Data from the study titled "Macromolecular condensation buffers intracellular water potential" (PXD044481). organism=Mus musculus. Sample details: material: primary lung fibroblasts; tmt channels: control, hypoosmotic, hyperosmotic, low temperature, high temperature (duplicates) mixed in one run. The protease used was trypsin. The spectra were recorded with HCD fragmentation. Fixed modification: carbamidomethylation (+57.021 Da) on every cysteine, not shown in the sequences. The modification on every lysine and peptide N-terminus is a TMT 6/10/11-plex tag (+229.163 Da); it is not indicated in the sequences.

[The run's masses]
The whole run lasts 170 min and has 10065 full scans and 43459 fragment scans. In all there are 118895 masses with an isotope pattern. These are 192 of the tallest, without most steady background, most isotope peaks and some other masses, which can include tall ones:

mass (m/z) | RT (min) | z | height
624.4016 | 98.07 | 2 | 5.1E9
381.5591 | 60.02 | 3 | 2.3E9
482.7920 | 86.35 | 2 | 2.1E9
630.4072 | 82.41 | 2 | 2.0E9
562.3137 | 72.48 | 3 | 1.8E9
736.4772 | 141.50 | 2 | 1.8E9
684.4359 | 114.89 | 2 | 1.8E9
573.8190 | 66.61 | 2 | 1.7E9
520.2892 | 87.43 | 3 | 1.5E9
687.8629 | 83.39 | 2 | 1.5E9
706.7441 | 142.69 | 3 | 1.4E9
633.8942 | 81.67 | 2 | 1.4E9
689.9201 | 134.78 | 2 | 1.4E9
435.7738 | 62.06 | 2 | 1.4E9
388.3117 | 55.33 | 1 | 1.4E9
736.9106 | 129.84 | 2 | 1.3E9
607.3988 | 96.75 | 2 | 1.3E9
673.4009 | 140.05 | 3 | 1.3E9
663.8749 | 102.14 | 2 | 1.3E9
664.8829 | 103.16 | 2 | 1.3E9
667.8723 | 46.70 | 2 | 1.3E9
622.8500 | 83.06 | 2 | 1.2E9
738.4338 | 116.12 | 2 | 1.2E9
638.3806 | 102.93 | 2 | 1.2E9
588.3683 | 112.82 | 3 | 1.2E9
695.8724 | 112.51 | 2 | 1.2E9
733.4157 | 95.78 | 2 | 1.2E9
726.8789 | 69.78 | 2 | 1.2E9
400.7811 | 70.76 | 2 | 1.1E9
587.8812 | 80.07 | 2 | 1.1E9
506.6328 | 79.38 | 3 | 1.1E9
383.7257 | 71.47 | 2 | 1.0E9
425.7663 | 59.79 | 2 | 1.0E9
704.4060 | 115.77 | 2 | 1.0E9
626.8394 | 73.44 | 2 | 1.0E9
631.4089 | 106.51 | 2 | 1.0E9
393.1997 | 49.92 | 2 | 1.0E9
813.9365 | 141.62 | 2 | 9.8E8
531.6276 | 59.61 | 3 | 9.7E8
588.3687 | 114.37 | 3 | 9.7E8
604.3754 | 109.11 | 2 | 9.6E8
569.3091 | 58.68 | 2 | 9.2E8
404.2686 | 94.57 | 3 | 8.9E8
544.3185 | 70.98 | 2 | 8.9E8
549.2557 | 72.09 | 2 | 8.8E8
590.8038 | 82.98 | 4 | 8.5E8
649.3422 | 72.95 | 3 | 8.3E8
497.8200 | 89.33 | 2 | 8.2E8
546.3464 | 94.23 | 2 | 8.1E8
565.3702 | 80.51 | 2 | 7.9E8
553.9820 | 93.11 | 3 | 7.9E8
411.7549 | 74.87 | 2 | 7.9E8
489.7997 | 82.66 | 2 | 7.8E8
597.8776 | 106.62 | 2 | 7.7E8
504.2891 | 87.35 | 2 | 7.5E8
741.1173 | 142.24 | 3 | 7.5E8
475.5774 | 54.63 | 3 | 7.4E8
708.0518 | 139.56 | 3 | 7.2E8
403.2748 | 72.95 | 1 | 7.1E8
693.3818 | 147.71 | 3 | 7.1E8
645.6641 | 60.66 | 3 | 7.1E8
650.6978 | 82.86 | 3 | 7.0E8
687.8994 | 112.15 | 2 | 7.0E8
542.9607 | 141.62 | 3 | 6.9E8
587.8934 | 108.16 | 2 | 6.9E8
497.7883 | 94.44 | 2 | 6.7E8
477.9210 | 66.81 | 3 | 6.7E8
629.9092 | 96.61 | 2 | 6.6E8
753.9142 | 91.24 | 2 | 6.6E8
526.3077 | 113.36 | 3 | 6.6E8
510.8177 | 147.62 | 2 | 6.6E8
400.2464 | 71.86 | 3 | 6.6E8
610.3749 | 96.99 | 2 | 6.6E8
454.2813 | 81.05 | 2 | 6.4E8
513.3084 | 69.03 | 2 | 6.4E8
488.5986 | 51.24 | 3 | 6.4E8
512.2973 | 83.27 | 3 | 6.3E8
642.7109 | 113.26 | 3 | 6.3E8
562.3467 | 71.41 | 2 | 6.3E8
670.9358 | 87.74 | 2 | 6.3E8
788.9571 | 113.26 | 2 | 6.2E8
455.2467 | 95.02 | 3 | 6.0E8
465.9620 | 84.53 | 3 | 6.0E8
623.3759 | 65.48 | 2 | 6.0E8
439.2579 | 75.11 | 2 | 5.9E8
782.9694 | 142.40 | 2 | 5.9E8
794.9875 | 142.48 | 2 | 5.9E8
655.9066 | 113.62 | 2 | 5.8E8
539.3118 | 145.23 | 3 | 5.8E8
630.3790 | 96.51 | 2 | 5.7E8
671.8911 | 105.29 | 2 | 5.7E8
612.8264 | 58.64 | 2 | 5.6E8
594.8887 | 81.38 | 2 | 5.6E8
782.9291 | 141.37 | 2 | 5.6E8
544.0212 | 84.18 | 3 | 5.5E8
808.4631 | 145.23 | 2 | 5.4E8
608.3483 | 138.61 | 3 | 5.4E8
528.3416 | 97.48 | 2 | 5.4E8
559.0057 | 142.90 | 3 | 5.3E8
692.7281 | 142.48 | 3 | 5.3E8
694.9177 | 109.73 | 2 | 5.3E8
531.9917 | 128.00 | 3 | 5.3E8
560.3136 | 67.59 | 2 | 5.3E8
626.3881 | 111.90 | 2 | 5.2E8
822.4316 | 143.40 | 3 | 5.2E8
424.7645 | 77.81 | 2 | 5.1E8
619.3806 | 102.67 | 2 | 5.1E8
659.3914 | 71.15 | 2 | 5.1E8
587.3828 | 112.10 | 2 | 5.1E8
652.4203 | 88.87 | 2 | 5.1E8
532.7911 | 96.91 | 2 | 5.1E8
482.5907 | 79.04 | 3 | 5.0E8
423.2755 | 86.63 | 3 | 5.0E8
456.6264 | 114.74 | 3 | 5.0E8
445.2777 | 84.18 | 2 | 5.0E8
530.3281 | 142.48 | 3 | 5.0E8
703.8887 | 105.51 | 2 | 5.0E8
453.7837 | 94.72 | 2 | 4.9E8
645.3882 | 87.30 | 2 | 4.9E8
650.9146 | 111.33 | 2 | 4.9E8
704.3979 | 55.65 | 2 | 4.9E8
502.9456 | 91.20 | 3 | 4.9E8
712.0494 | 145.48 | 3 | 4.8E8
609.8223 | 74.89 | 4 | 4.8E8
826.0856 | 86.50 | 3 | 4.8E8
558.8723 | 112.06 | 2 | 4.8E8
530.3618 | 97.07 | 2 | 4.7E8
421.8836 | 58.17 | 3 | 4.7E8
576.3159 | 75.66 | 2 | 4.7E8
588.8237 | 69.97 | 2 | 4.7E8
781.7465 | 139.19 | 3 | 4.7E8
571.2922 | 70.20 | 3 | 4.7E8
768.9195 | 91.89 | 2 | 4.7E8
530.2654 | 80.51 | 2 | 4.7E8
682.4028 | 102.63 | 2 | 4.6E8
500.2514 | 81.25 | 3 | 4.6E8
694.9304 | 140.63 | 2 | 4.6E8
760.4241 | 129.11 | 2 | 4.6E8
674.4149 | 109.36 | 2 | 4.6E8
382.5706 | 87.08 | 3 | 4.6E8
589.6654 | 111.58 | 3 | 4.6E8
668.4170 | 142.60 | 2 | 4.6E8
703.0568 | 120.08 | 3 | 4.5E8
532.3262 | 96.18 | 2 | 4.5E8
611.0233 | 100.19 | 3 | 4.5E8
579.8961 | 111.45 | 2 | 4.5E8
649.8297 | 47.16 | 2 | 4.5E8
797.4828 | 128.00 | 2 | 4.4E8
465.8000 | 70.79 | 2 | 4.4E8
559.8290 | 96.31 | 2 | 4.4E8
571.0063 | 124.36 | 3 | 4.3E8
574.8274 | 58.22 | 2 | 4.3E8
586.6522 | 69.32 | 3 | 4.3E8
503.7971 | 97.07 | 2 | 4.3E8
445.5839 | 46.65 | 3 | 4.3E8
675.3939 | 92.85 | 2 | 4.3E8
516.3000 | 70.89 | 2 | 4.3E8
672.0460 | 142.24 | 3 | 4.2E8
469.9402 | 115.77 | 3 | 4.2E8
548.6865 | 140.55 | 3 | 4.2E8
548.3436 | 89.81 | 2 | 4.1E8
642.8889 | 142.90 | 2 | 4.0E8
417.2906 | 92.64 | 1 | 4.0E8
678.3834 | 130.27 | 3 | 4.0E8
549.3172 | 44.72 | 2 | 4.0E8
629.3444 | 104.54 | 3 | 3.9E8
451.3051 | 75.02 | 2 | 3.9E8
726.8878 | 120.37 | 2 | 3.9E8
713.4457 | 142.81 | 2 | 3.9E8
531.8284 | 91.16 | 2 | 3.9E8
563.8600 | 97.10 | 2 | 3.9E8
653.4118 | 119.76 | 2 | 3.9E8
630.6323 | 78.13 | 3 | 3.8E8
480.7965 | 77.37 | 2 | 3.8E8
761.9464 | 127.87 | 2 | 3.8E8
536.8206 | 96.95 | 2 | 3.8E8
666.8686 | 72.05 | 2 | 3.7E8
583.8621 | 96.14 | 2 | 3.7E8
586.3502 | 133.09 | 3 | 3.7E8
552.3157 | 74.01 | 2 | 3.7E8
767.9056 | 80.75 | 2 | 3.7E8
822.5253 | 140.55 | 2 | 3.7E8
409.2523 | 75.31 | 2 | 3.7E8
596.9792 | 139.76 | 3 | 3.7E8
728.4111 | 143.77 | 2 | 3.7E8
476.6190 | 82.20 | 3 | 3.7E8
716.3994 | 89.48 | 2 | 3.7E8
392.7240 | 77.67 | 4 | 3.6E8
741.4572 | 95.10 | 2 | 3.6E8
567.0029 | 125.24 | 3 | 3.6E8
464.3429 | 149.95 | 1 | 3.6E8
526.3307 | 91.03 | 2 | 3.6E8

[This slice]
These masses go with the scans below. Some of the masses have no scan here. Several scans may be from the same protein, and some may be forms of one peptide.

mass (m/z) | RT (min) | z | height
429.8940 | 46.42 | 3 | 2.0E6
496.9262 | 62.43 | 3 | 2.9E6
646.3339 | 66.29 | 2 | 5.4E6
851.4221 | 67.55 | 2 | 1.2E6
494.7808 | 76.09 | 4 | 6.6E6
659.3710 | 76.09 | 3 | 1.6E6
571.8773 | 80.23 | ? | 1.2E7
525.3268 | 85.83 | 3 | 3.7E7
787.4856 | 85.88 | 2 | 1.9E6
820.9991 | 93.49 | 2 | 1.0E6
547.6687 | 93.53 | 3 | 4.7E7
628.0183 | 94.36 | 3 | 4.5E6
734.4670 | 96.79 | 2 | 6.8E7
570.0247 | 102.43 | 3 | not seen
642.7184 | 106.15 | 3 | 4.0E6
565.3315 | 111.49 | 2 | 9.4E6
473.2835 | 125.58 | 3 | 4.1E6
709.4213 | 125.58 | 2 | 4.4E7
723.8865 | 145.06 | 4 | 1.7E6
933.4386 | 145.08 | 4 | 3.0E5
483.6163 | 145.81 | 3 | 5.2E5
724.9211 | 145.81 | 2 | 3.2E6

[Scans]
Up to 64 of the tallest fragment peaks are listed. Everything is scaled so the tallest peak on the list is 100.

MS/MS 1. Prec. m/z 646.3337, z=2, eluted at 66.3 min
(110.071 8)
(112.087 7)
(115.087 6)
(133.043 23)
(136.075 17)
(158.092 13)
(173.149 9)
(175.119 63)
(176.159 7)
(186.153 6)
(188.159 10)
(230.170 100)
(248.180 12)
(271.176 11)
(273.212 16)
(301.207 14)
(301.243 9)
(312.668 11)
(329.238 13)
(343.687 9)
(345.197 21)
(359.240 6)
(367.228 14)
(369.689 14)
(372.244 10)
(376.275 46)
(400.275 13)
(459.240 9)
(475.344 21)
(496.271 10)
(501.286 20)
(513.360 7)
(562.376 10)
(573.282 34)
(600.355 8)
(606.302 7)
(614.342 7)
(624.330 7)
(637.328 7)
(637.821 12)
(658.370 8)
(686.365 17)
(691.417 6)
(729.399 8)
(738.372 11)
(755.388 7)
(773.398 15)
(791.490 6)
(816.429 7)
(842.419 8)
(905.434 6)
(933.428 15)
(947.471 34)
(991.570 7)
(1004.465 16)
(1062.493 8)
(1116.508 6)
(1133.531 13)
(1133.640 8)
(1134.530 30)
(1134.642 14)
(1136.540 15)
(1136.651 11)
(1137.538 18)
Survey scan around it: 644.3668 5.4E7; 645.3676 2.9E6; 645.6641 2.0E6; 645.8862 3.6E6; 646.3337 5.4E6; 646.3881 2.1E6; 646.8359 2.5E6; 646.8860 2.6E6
Leading candidate: DNNLSCALR
Confidence: 0.99
Assignments:
y1	175.119
y3	359.240
y5	606.302
y8	947.471
b1	345.197
b2	459.240
b3	573.282
b4	686.365
b5	773.398
b6	933.428
b7	1004.465
y1-NH3	158.092
y2-NH3	271.176
b5-H2O	755.388
a4	658.370
a6	905.434
parent-H2O²⁺	637.328
parent-NH3²⁺	637.821
immonium R-NH3	112.087
immonium C(cam)	133.043
whole tag	230.170
Probably co-isolated: AAEVESVK (2+), giving b2 372.244, y1 376.275, y2 475.344, b3 501.286, y3 562.376, b4 600.355, y4 691.417, b5 729.399, b6 816.429

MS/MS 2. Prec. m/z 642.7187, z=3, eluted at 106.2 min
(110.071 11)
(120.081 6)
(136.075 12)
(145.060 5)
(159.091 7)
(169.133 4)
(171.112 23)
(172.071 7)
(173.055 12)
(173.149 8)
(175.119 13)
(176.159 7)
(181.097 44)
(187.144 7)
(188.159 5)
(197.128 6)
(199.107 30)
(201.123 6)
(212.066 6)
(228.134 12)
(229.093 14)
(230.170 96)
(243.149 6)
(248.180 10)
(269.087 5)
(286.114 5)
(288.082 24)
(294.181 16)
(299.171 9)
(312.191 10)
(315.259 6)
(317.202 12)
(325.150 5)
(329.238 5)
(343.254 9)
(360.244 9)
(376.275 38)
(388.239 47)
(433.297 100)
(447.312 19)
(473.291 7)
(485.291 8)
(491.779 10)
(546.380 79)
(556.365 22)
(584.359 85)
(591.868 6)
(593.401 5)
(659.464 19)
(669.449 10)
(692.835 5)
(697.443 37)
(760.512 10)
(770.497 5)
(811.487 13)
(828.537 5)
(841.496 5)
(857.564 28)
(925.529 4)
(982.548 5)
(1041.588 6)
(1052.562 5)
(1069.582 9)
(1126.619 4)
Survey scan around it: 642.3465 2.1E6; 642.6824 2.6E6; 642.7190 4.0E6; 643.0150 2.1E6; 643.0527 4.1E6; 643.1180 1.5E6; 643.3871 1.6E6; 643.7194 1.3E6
Leading candidate: SAPVINNGSPTILGK
Confidence: 0.99
Assignments:
y1	376.275
y2	433.297
y3	546.380
y4	659.464
y5	760.512
y6	857.564
b1	317.202
b2	388.239
b3	485.291
b4	584.359
b5	697.443
b6	811.487
b7	925.529
b8	982.548
b9	1069.582
b9-NH3	1052.562
a2	360.244
a4	556.365
a5	669.449
a9	1041.588
internal GS	145.060
internal PV-CO	169.133
internal LG	171.112
internal NG	172.071
internal PT-H2O	181.097
internal PV	197.128
internal PT	199.107
internal IN	228.134
internal NN	229.093
internal NNG	286.114
internal PTI-H2O	294.181
internal PTI	312.191
whole tag	230.170

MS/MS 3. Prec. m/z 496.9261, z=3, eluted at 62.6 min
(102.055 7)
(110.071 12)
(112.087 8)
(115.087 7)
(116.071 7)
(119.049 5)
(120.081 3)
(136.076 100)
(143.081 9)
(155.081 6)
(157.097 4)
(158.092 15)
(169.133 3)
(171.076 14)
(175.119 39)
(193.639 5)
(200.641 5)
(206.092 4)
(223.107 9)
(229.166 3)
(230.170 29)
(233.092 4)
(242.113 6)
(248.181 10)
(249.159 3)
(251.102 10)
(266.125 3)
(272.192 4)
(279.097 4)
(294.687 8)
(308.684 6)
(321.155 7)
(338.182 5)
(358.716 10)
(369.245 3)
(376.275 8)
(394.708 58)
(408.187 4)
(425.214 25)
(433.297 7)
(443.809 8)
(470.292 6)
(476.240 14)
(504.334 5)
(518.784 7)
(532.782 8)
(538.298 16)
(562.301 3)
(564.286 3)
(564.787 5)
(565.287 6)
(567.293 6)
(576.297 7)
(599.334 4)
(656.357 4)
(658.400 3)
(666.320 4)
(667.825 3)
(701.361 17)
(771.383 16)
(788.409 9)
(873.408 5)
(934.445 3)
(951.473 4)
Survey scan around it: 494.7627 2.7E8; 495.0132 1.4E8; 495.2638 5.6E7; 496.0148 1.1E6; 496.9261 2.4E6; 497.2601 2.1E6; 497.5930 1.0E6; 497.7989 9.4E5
Leading candidate: RTEGDYLSYR
Confidence: 0.99
Assignments:
y1	175.119
y2	338.182
y3	425.214
y4	538.298
y5	701.361
y7	873.408
b1²⁺	193.639
b3²⁺	308.684
b5	788.409
b5²⁺	394.708
b6	951.473
b6²⁺	476.240
b7²⁺	532.782
b8²⁺	576.297
y1-NH3	158.092
y2-NH3	321.155
y3-NH3	408.187
b2-NH3	470.292
b3-NH3	599.334
b4-NH3	656.357
b5-NH3	771.383
b6-NH3	934.445
b8-H2O²⁺	567.293
internal SY-CO	223.107
internal SY-H2O	233.092
internal SY	251.102
internal DY	279.097
immonium E	102.055
immonium R-NH3	112.087
immonium Y	136.076
whole tag	230.170

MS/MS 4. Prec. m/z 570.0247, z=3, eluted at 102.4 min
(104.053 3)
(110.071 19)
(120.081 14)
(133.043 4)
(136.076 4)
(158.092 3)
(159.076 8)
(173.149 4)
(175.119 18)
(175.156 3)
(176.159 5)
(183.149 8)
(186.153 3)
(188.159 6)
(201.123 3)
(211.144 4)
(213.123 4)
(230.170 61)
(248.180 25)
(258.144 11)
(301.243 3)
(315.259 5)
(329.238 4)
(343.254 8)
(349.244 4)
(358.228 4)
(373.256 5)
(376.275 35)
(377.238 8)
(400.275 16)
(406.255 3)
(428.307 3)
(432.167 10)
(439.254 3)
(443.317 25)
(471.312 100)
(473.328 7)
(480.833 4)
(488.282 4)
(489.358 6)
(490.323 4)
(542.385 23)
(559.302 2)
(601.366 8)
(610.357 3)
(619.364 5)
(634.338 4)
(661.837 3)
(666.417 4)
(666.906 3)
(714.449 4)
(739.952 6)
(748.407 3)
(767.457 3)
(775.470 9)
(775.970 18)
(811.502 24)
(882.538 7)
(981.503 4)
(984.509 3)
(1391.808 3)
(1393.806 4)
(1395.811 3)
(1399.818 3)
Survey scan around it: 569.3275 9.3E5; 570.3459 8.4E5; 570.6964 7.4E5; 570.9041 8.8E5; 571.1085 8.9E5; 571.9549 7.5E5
Leading candidate: FLEENKIK
Confidence: 0.99
Assignments:
y1	376.275
y2	489.358
y4²⁺	480.833
y7²⁺	666.417
b1	377.238
b2	490.323
b3	619.364
b4	748.407
b6²⁺	610.357
a1	349.244
immonium F	120.081
whole tag	230.170

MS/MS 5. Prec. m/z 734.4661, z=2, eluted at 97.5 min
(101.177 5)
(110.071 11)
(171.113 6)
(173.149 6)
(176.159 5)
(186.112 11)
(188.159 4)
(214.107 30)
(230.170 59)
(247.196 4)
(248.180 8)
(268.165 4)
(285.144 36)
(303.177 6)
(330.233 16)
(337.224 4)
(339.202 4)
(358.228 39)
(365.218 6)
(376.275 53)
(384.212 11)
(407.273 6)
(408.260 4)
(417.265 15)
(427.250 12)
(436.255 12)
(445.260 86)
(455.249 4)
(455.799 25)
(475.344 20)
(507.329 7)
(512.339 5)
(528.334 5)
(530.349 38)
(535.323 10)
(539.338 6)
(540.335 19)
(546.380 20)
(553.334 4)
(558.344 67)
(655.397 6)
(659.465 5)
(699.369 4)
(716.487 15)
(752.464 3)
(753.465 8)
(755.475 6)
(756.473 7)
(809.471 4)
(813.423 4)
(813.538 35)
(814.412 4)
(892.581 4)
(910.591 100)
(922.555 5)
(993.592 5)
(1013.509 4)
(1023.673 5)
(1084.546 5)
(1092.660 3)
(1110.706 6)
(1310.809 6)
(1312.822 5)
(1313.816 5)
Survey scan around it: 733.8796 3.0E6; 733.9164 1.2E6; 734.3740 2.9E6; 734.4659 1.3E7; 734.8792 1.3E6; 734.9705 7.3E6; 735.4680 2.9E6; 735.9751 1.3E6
Leading candidate: QSLPPGLAVK
Confidence: 0.99
Assignments:
y1	376.275
y2	475.344
y3	546.380
y4	659.465
y5	716.487
y6	813.538
y6²⁺	407.273
y7	910.591
y7²⁺	455.799
y8	1023.673
y8²⁺	512.339
y9	1110.706
b1	358.228
b2	445.260
b3	558.344
b4	655.397
b6	809.471
b7	922.555
b8	993.592
b9	1092.660
b2-H2O	427.250
b3-H2O	540.335
a1	330.233
a2	417.265
a3	530.349
internal GL	171.113
internal PGL	268.165
internal PGLA	339.202
internal LPPG	365.218
internal PPGLA	436.255
internal PPGLAV	535.323
whole tag	230.170

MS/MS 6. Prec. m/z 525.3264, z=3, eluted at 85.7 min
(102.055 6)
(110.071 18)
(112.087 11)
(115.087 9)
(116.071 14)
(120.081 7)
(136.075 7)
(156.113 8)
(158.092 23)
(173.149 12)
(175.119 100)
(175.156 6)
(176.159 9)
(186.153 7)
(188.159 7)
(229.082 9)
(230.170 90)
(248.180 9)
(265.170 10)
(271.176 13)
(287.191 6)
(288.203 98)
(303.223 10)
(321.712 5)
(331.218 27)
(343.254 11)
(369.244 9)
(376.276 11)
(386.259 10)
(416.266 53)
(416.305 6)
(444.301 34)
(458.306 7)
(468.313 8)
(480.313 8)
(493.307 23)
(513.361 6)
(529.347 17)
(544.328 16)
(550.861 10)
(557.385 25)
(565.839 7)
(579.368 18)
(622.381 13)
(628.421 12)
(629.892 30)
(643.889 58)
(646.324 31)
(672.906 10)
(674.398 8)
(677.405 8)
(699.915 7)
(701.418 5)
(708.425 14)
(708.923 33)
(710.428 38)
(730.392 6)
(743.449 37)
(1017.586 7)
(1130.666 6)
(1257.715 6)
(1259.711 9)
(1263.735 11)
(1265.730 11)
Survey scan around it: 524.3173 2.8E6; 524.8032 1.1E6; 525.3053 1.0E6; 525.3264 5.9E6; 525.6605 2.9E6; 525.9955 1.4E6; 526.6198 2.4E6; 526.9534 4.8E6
Leading candidate: TLLADKGEIR
Confidence: 0.99
Assignments:
y1	175.119
y2	288.203
y5²⁺	416.266
y7	1017.586
y8	1130.666
y8²⁺	565.839
y9²⁺	622.381
b1	331.218
b2	444.301
b3	557.385
b4	628.421
b5	743.449
b6²⁺	550.861
b7²⁺	579.368
b8²⁺	643.889
y1-NH3	158.092
y2-NH3	271.176
a1	303.223
a2	416.305
internal ADK	544.328
immonium E	102.055
immonium R-NH3	112.087
whole tag	230.170

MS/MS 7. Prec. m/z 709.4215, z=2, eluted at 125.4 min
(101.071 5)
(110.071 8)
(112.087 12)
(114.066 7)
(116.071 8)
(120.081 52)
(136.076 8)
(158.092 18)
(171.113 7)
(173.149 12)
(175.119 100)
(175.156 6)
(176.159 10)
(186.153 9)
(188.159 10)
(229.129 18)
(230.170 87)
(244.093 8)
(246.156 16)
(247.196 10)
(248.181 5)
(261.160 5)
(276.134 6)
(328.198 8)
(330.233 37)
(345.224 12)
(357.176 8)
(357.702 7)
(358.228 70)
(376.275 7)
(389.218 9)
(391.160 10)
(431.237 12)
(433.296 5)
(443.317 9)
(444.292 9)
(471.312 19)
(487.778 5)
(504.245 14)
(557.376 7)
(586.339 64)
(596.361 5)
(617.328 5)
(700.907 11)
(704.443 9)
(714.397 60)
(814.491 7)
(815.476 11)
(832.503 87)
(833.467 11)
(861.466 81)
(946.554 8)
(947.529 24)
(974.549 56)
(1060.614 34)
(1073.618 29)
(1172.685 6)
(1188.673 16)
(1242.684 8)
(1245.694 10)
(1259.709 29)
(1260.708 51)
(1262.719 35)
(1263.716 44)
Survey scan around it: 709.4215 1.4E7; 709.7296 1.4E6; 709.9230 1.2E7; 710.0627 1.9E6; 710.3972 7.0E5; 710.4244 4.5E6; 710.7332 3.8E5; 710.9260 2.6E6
Leading candidate: QIDQFLVVAR
Confidence: 0.99
Assignments:
y1	175.119
y2	246.156
y3	345.224
y4	444.292
y5	557.376
y6	704.443
y7	832.503
y8	947.529
y9	1060.614
b1	358.228
b2	471.312
b3	586.339
b4	714.397
b5	861.466
b6	974.549
b7	1073.618
b8	1172.685
y1-NH3	158.092
y2-NH3	229.129
y3-NH3	328.198
y7-NH3	815.476
a1	330.233
a2	443.317
a5	833.467
a6	946.554
parent-NH3²⁺	700.907
internal VA	171.113
internal DQ	244.093
internal FL	261.160
internal QF	276.134
internal IDQ	357.176
internal QFL	389.218
internal DQF	391.160
internal IDQF	504.245
immonium Q	101.071
immonium R-NH3	112.087
immonium F	120.081
whole tag	230.170

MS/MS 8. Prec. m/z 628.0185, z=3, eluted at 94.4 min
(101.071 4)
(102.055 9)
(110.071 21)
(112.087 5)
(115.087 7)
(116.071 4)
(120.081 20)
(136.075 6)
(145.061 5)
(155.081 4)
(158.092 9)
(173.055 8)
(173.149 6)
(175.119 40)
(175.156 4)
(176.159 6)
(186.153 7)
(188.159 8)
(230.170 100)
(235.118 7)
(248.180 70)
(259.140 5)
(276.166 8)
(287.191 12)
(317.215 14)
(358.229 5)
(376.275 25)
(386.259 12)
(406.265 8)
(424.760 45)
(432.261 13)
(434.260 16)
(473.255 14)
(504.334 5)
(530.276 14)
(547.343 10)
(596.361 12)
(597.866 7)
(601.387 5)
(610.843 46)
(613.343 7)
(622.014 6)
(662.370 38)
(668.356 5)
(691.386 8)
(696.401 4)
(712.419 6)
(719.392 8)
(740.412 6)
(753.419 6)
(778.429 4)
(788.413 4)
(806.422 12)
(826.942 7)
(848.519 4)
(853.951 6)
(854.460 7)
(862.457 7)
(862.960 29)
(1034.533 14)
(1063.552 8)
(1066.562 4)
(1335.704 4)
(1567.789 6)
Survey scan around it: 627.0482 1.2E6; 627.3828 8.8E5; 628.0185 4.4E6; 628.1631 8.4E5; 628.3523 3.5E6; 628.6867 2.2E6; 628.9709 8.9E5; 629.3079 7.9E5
Leading candidate: GFLDGSLDKNTTR
Confidence: 0.99
Assignments:
y1	175.119
y2	276.166
y5	848.519
y5²⁺	424.760
y9²⁺	610.843
y10	1335.704
y10²⁺	668.356
b1	287.191
b2	434.260
b3	547.343
b4	662.370
b5	719.392
b6	806.422
b8	1034.533
b9²⁺	696.401
b10²⁺	753.419
y1-NH3	158.092
y2-NH3	259.140
b6-H2O	788.413
a2	406.265
a6	778.429
parent-H2O³⁺	622.014
internal GS	145.061
internal DG	173.055
immonium R-NH3	112.087
immonium F	120.081
whole tag	230.170

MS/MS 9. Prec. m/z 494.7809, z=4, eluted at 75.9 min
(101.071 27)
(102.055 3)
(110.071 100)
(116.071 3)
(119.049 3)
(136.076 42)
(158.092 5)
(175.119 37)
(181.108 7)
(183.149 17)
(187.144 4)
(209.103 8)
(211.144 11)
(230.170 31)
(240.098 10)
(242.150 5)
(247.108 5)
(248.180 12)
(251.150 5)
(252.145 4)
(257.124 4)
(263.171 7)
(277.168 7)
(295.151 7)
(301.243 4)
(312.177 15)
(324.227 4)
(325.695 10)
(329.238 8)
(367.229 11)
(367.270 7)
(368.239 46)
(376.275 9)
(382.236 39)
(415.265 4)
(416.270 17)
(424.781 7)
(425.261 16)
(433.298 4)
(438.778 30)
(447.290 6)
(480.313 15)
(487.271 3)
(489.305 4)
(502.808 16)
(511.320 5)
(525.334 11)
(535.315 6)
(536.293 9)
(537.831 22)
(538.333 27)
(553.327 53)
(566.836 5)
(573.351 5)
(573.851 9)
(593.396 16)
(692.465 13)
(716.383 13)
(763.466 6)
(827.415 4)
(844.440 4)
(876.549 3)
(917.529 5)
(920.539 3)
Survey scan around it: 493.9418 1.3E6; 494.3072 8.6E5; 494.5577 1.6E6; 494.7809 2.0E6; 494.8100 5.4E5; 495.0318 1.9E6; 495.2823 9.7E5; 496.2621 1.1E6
Leading candidate: VSHPLLQQQYQLHR
Confidence: 0.99
Assignments:
y1	175.119
y2	312.177
y3	425.261
y5	716.383
y6	844.440
b1	329.238
b2	416.270
b3	553.327
b3²⁺	277.168
b4²⁺	325.695
b5	763.466
b5²⁺	382.236
b6	876.549
b6²⁺	438.778
b7²⁺	502.808
b8²⁺	566.836
y1-NH3	158.092
y2-NH3	295.151
y4-NH3	536.293
y6-NH3	827.415
b3-H2O	535.315
a1	301.243
a3	525.334
internal PL-CO	183.149
internal PL	211.144
internal LQ	242.150
internal LH	251.150
internal QQ	257.124
internal PLL	324.227
immonium Q	101.071
immonium H	110.071
immonium Y	136.076
whole tag	230.170

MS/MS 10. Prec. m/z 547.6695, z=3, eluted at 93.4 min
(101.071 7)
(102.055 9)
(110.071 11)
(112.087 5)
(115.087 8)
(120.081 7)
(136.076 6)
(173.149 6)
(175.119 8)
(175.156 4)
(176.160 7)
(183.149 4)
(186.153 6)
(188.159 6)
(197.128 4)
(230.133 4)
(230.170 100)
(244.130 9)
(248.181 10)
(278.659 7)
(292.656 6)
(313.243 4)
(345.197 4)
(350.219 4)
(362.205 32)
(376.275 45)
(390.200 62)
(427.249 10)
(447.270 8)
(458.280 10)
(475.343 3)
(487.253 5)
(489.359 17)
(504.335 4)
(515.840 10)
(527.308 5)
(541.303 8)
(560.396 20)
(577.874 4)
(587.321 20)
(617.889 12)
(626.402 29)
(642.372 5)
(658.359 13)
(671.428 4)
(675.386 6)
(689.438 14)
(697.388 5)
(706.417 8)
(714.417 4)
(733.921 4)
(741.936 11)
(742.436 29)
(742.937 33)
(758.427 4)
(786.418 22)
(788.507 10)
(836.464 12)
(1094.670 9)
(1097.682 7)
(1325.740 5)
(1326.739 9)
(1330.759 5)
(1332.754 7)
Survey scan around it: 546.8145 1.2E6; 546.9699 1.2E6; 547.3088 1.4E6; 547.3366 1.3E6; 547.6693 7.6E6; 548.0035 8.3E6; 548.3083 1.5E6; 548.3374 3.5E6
Leading candidate: CPPLRVEALK
Confidence: 0.99
Assignments:
y1	376.275
y2	489.359
y3	560.396
y4	689.438
y5	788.507
y8²⁺	577.874
y9²⁺	626.402
b1	390.200
b2	487.253
b4	697.388
b5²⁺	427.249
b7²⁺	541.303
y4-H2O	671.428
y9-NH3²⁺	617.889
b5-NH3	836.464
a1	362.205
immonium E	102.055
immonium R-NH3	112.087
whole tag	230.170

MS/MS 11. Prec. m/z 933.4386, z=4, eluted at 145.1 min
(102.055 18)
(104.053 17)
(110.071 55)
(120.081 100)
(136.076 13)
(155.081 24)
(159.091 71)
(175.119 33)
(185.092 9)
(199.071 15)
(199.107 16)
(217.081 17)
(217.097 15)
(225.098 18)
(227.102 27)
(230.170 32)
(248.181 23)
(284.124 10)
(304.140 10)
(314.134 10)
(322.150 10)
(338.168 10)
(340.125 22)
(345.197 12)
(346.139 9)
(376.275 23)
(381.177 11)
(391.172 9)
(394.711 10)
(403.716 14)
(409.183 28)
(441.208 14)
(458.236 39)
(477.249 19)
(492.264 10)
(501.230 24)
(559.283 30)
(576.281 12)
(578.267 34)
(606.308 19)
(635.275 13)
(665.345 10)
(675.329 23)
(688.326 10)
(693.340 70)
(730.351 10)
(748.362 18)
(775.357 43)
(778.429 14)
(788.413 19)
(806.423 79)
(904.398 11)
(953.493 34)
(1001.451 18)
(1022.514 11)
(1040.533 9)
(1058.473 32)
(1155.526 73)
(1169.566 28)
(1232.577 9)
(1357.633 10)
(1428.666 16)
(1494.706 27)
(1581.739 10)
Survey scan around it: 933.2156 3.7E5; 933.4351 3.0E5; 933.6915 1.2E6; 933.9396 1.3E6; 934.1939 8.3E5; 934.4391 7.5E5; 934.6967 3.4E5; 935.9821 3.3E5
Leading candidate: DFNSIFSEMGAWTLPSHSPELPGPESETPGER
Confidence: 0.99
Assignments:
y1	175.119
y4	458.236
y5	559.283
y6	688.326
y7	775.357
y8	904.398
y9	1001.451
y9²⁺	501.230
y10	1058.473
y11	1155.526
y11²⁺	578.267
y14	1494.706
y15	1581.739
b1	345.197
b2	492.264
b3	606.308
b4	693.340
b5	806.423
b6	953.493
b7	1040.533
b8	1169.566
b10	1357.633
b11	1428.666
y4-NH3	441.208
b4-H2O	675.329
b5-H2O	788.413
b7-H2O	1022.514
a4	665.345
a5	778.429
internal PG	155.081
internal PS	185.092
internal SE-H2O	199.071
internal TP	199.107
internal SE	217.081
internal SH	225.098
internal PE	227.102
internal GPE	284.124
internal PSH-H2O	304.140
internal SPE	314.134
internal PSH	322.150
internal PGPE	381.177
internal PSHS	409.183
internal PSHSPE	635.275
immonium E	102.055
immonium M	104.053
immonium H	110.071
immonium F	120.081
immonium W	159.091
whole tag	230.170

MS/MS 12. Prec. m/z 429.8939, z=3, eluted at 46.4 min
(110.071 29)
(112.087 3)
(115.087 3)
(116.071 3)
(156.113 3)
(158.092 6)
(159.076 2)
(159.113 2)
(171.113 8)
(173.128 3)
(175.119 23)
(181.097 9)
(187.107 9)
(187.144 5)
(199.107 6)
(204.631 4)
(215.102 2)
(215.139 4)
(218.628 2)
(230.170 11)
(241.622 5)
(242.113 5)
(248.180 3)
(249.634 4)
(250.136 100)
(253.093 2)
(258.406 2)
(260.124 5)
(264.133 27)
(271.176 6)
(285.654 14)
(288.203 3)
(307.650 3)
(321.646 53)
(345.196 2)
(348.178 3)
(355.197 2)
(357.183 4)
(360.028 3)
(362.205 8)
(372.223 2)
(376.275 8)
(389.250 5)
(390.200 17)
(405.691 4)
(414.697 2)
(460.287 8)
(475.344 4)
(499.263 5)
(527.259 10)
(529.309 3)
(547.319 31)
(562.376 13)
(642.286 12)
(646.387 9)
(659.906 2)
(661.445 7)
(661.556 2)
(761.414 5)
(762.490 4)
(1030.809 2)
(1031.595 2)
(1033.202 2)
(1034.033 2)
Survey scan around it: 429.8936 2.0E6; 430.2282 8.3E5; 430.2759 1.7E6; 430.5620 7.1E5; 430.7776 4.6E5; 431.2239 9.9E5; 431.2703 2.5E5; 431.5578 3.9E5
Leading candidate: CHDVSATLR
Confidence: 0.99
Assignments:
y1	175.119
y2	288.203
y3	389.250
y4	460.287
y5	547.319
y6	646.387
y7	761.414
b1	390.200
b2	527.259
b2²⁺	264.133
b3	642.286
b3²⁺	321.646
b5²⁺	414.697
y1-NH3	158.092
y2-NH3	271.176
y3-NH3	372.223
y5-H2O	529.309
b5-H2O²⁺	405.691
a1	362.205
a2	499.263
internal SA	159.076
internal VS-CO	159.113
internal VS	187.107
internal TL-CO	187.144
internal DV	215.102
internal TL	215.139
internal SAT-H2O	242.113
internal HD	253.093
internal SAT	260.124
immonium H	110.071
immonium R-NH3	112.087
whole tag	230.170

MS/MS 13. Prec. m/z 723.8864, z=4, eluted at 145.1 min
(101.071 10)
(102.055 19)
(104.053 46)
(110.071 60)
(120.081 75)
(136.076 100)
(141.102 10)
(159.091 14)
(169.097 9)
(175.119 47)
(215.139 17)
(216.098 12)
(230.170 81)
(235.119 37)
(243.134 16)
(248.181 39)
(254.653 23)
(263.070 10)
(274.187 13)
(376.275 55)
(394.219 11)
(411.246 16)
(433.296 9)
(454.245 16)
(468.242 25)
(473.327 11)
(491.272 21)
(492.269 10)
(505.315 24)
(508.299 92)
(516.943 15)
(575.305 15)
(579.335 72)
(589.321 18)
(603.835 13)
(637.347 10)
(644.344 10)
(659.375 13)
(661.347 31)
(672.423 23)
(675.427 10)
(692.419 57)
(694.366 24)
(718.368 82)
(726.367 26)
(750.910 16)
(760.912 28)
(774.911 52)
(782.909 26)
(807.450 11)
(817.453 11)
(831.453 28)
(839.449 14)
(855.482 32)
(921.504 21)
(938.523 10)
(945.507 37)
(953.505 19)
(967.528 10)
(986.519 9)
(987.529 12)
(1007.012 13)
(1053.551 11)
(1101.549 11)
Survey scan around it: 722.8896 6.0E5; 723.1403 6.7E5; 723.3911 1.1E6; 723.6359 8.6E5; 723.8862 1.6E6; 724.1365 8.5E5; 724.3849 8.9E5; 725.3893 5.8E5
Leading candidate: MLDEMKDNLLLDM[Oxidation]YLAPHVR at M+1
Confidence: 0.60
Lower-ranked matches: MLDEM[Oxidation]KDNLLLDMYLAPHVR at M+1 0.35
Assignments, taking the likeliest candidate:
y1	175.119
y2	274.187
y3	411.246
y4	508.299
y4²⁺	254.653
y5	579.335
y6	692.419
y7	855.482
b3	589.321
b4	718.368
b6²⁺	603.835
b7²⁺	661.347
b9²⁺	774.911
b10²⁺	831.453
b12²⁺	945.507
y3-NH3	394.219
y4-NH3	491.272
y8-CH4SO	938.523
y9-CH4SO	1053.551
internal AP-CO	141.102
internal AP	169.097
internal PH	235.119
internal DM[Oxidation]	263.070
immonium E	102.055
immonium M	104.053
immonium H	110.071
immonium Y	136.076
whole tag	230.170

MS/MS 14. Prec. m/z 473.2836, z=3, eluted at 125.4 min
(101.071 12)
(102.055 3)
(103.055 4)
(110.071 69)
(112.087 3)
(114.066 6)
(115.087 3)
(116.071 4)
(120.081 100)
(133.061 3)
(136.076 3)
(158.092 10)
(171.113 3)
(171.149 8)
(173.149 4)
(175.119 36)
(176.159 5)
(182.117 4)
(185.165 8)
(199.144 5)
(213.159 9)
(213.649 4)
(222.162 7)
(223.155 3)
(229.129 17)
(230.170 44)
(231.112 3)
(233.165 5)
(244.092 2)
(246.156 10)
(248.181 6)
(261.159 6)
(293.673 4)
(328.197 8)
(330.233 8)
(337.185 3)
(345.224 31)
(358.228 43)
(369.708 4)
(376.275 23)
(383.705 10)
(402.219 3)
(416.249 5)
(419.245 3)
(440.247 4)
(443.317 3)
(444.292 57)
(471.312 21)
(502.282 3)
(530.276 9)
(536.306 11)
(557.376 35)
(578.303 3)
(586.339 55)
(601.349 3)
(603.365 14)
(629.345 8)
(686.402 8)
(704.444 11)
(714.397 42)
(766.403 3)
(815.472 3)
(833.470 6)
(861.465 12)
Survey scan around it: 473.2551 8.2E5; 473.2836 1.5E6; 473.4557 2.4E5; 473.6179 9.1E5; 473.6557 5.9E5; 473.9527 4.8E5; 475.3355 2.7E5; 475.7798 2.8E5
Same neutral mass as scan 7, in a different charge state and at about the same time. Shared peaks include that scan's b4, b5, y1, y2, y3, y4, y5 and y6.
Leading candidate: QIDQFLVVAR
Confidence: 0.99
Assignments:
y1	175.119
y2	246.156
y3	345.224
y4	444.292
y5	557.376
y6	704.444
b1	358.228
b2	471.312
b3	586.339
b4	714.397
b5	861.465
y1-NH3	158.092
y2-NH3	229.129
y3-NH3	328.197
y7-NH3	815.472
a1	330.233
a2	443.317
a4	686.402
a5	833.470
internal VA	171.113
internal VV-CO	171.149
internal LV-CO	185.165
internal VV	199.144
internal LV	213.159
internal FL-CO	233.165
internal DQ	244.092
internal FL	261.159
immonium Q	101.071
immonium R-NH3	112.087
immonium F	120.081
whole tag	230.170

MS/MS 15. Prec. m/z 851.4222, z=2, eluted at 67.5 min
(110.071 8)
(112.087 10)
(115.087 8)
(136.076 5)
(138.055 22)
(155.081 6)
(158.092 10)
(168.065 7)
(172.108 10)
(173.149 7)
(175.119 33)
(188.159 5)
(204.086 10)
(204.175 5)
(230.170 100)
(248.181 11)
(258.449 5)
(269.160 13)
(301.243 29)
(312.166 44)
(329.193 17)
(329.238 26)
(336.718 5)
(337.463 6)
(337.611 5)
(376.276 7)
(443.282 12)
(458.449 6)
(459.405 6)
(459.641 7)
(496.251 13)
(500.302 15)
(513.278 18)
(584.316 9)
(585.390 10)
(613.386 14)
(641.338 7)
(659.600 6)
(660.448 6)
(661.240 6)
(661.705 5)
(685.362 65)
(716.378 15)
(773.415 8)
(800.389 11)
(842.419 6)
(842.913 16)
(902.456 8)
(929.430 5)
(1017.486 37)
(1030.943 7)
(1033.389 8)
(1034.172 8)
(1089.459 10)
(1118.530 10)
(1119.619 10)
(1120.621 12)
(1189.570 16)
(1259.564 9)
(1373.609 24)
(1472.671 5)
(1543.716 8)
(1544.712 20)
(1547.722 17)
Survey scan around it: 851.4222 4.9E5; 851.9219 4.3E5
Leading candidate: VNGLCEDTAPSPGR
Confidence: 0.99
Assignments:
y1	175.119
y3	329.193
y5	513.278
y6	584.316
y7	685.362
y8	800.389
y9	929.430
y10	1089.459
y12	1259.564
y13	1373.609
b1	329.238
b2	443.282
b3	500.302
b4	613.386
b5	773.415
b6	902.456
b7	1017.486
b8	1118.530
b9	1189.570
y1-NH3	158.092
y3-NH3	312.166
y5-NH3	496.251
a1	301.243
a4	585.390
parent-H2O²⁺	842.419
parent-NH3²⁺	842.913
internal PG	155.081
immonium R-NH3	112.087
whole tag	230.170

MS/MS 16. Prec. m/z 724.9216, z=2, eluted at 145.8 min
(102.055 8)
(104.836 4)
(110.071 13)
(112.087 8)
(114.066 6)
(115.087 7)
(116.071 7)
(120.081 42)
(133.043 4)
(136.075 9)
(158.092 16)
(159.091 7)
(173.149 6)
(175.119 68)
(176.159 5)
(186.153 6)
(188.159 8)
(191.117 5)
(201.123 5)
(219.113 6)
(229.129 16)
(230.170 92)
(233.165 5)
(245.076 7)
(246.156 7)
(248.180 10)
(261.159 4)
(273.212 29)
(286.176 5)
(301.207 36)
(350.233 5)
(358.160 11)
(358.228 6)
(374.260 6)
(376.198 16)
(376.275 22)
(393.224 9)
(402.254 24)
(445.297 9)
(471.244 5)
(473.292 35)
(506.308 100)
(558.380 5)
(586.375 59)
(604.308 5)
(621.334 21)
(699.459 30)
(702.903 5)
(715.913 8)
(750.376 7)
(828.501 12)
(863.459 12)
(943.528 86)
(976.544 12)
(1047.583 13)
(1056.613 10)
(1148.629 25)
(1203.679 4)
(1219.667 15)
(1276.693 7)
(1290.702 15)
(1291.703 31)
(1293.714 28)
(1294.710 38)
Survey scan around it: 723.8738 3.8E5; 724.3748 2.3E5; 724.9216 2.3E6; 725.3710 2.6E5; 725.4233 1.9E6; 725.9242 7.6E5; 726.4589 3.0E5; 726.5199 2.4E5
Leading candidate: ATALIEDIFAR
Confidence: 0.99
Assignments:
y1	175.119
y2	246.156
y3	393.224
y4	506.308
y5	621.334
y6	750.376
y7	863.459
y8	976.544
y9	1047.583
y10	1148.629
b1	301.207
b2	402.254
b3	473.292
b4	586.375
b5	699.459
b6	828.501
b7	943.528
b8	1056.613
b9	1203.679
y1-NH3	158.092
y2-NH3	229.129
y3-NH3	376.198
y5-NH3	604.308
a1	273.212
a2	374.260
a3	445.297
a4	558.380
parent-H2O²⁺	715.913
internal FA-CO	191.117
internal FA	219.113
internal IF-CO	233.165
internal ED	245.076
internal IF	261.159
internal TAL	286.176
internal IED	358.160
internal LIED	471.244
immonium E	102.055
immonium R-NH3	112.087
immonium F	120.081
whole tag	230.170

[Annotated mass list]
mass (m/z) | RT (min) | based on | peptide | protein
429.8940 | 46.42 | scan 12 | CHDVSATLR | Parp10
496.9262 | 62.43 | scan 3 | RTEGDYLSYR | Erbin
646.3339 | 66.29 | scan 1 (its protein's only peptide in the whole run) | DNNLSCALR | Sh3pxd2a (rests on one peptide)
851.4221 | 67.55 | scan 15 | VNGLCEDTAPSPGR | Erbin
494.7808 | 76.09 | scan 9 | VSHPLLQQQYQLHR | Parp10
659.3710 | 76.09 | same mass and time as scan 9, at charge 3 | VSHPLLQQQYQLHR | Parp10
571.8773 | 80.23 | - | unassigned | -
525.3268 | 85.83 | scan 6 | TLLADKGEIR | Mta1 (or a close relative)
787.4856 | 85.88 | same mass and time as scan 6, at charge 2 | TLLADKGEIR | Mta1 (or a close relative)
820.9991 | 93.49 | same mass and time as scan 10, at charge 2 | CPPLRVEALK | Gps1
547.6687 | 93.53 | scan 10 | CPPLRVEALK | Gps1
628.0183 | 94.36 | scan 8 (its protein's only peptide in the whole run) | GFLDGSLDKNTTR | Cyp20a1 (rests on one peptide)
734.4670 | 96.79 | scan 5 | QSLPPGLAVK | Rpl38
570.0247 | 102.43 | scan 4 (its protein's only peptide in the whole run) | FLEENKIK | Arfip2 (rests on one peptide)
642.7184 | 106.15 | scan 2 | SAPVINNGSPTILGK | Mta1
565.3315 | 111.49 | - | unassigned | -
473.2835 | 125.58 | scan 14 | QIDQFLVVAR | Mta1 (or a close relative)
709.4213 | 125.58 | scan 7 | QIDQFLVVAR | Mta1 (or a close relative)
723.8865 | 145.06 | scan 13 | MLDEMKDNLLLDM[Oxidation]YLAPHVR at M+1 (site uncertain) | Gps1
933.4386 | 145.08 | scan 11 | DFNSIFSEMGAWTLPSHSPELPGPESETPGER | Hax1
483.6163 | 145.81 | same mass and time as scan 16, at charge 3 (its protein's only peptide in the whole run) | ATALIEDIFAR | Trit1 (rests on one peptide)
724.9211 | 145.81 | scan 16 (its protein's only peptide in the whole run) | ATALIEDIFAR | Trit1 (rests on one peptide)

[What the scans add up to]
- Scans 2, 6, 7 and 14: 3 peptides of Metastasis-associated protein MTA1 (Mta1, Q8K4B0). These scans cover residues 159-168, 209-218 and 568-582 of its 715 residues. 2 of the peptides could also come from a close relative.
- Scans 3 and 15: 2 peptides of Erbin (Erbin, Q80TH2). These scans cover residues 819-832 and 1092-1101 of its 1402 residues.
- Scans 9 and 12: 2 peptides of Protein mono-ADP-ribosyltransferase PARP10 (Parp10, Q8CIE4). These scans cover residues 706-714 and 805-818 of its 960 residues.
- Scans 10 and 13: 2 peptides of COP9 signalosome complex subunit 1 (Gps1, Q99LD4). These scans cover residues 51-60 and 324-343 of its 471 residues.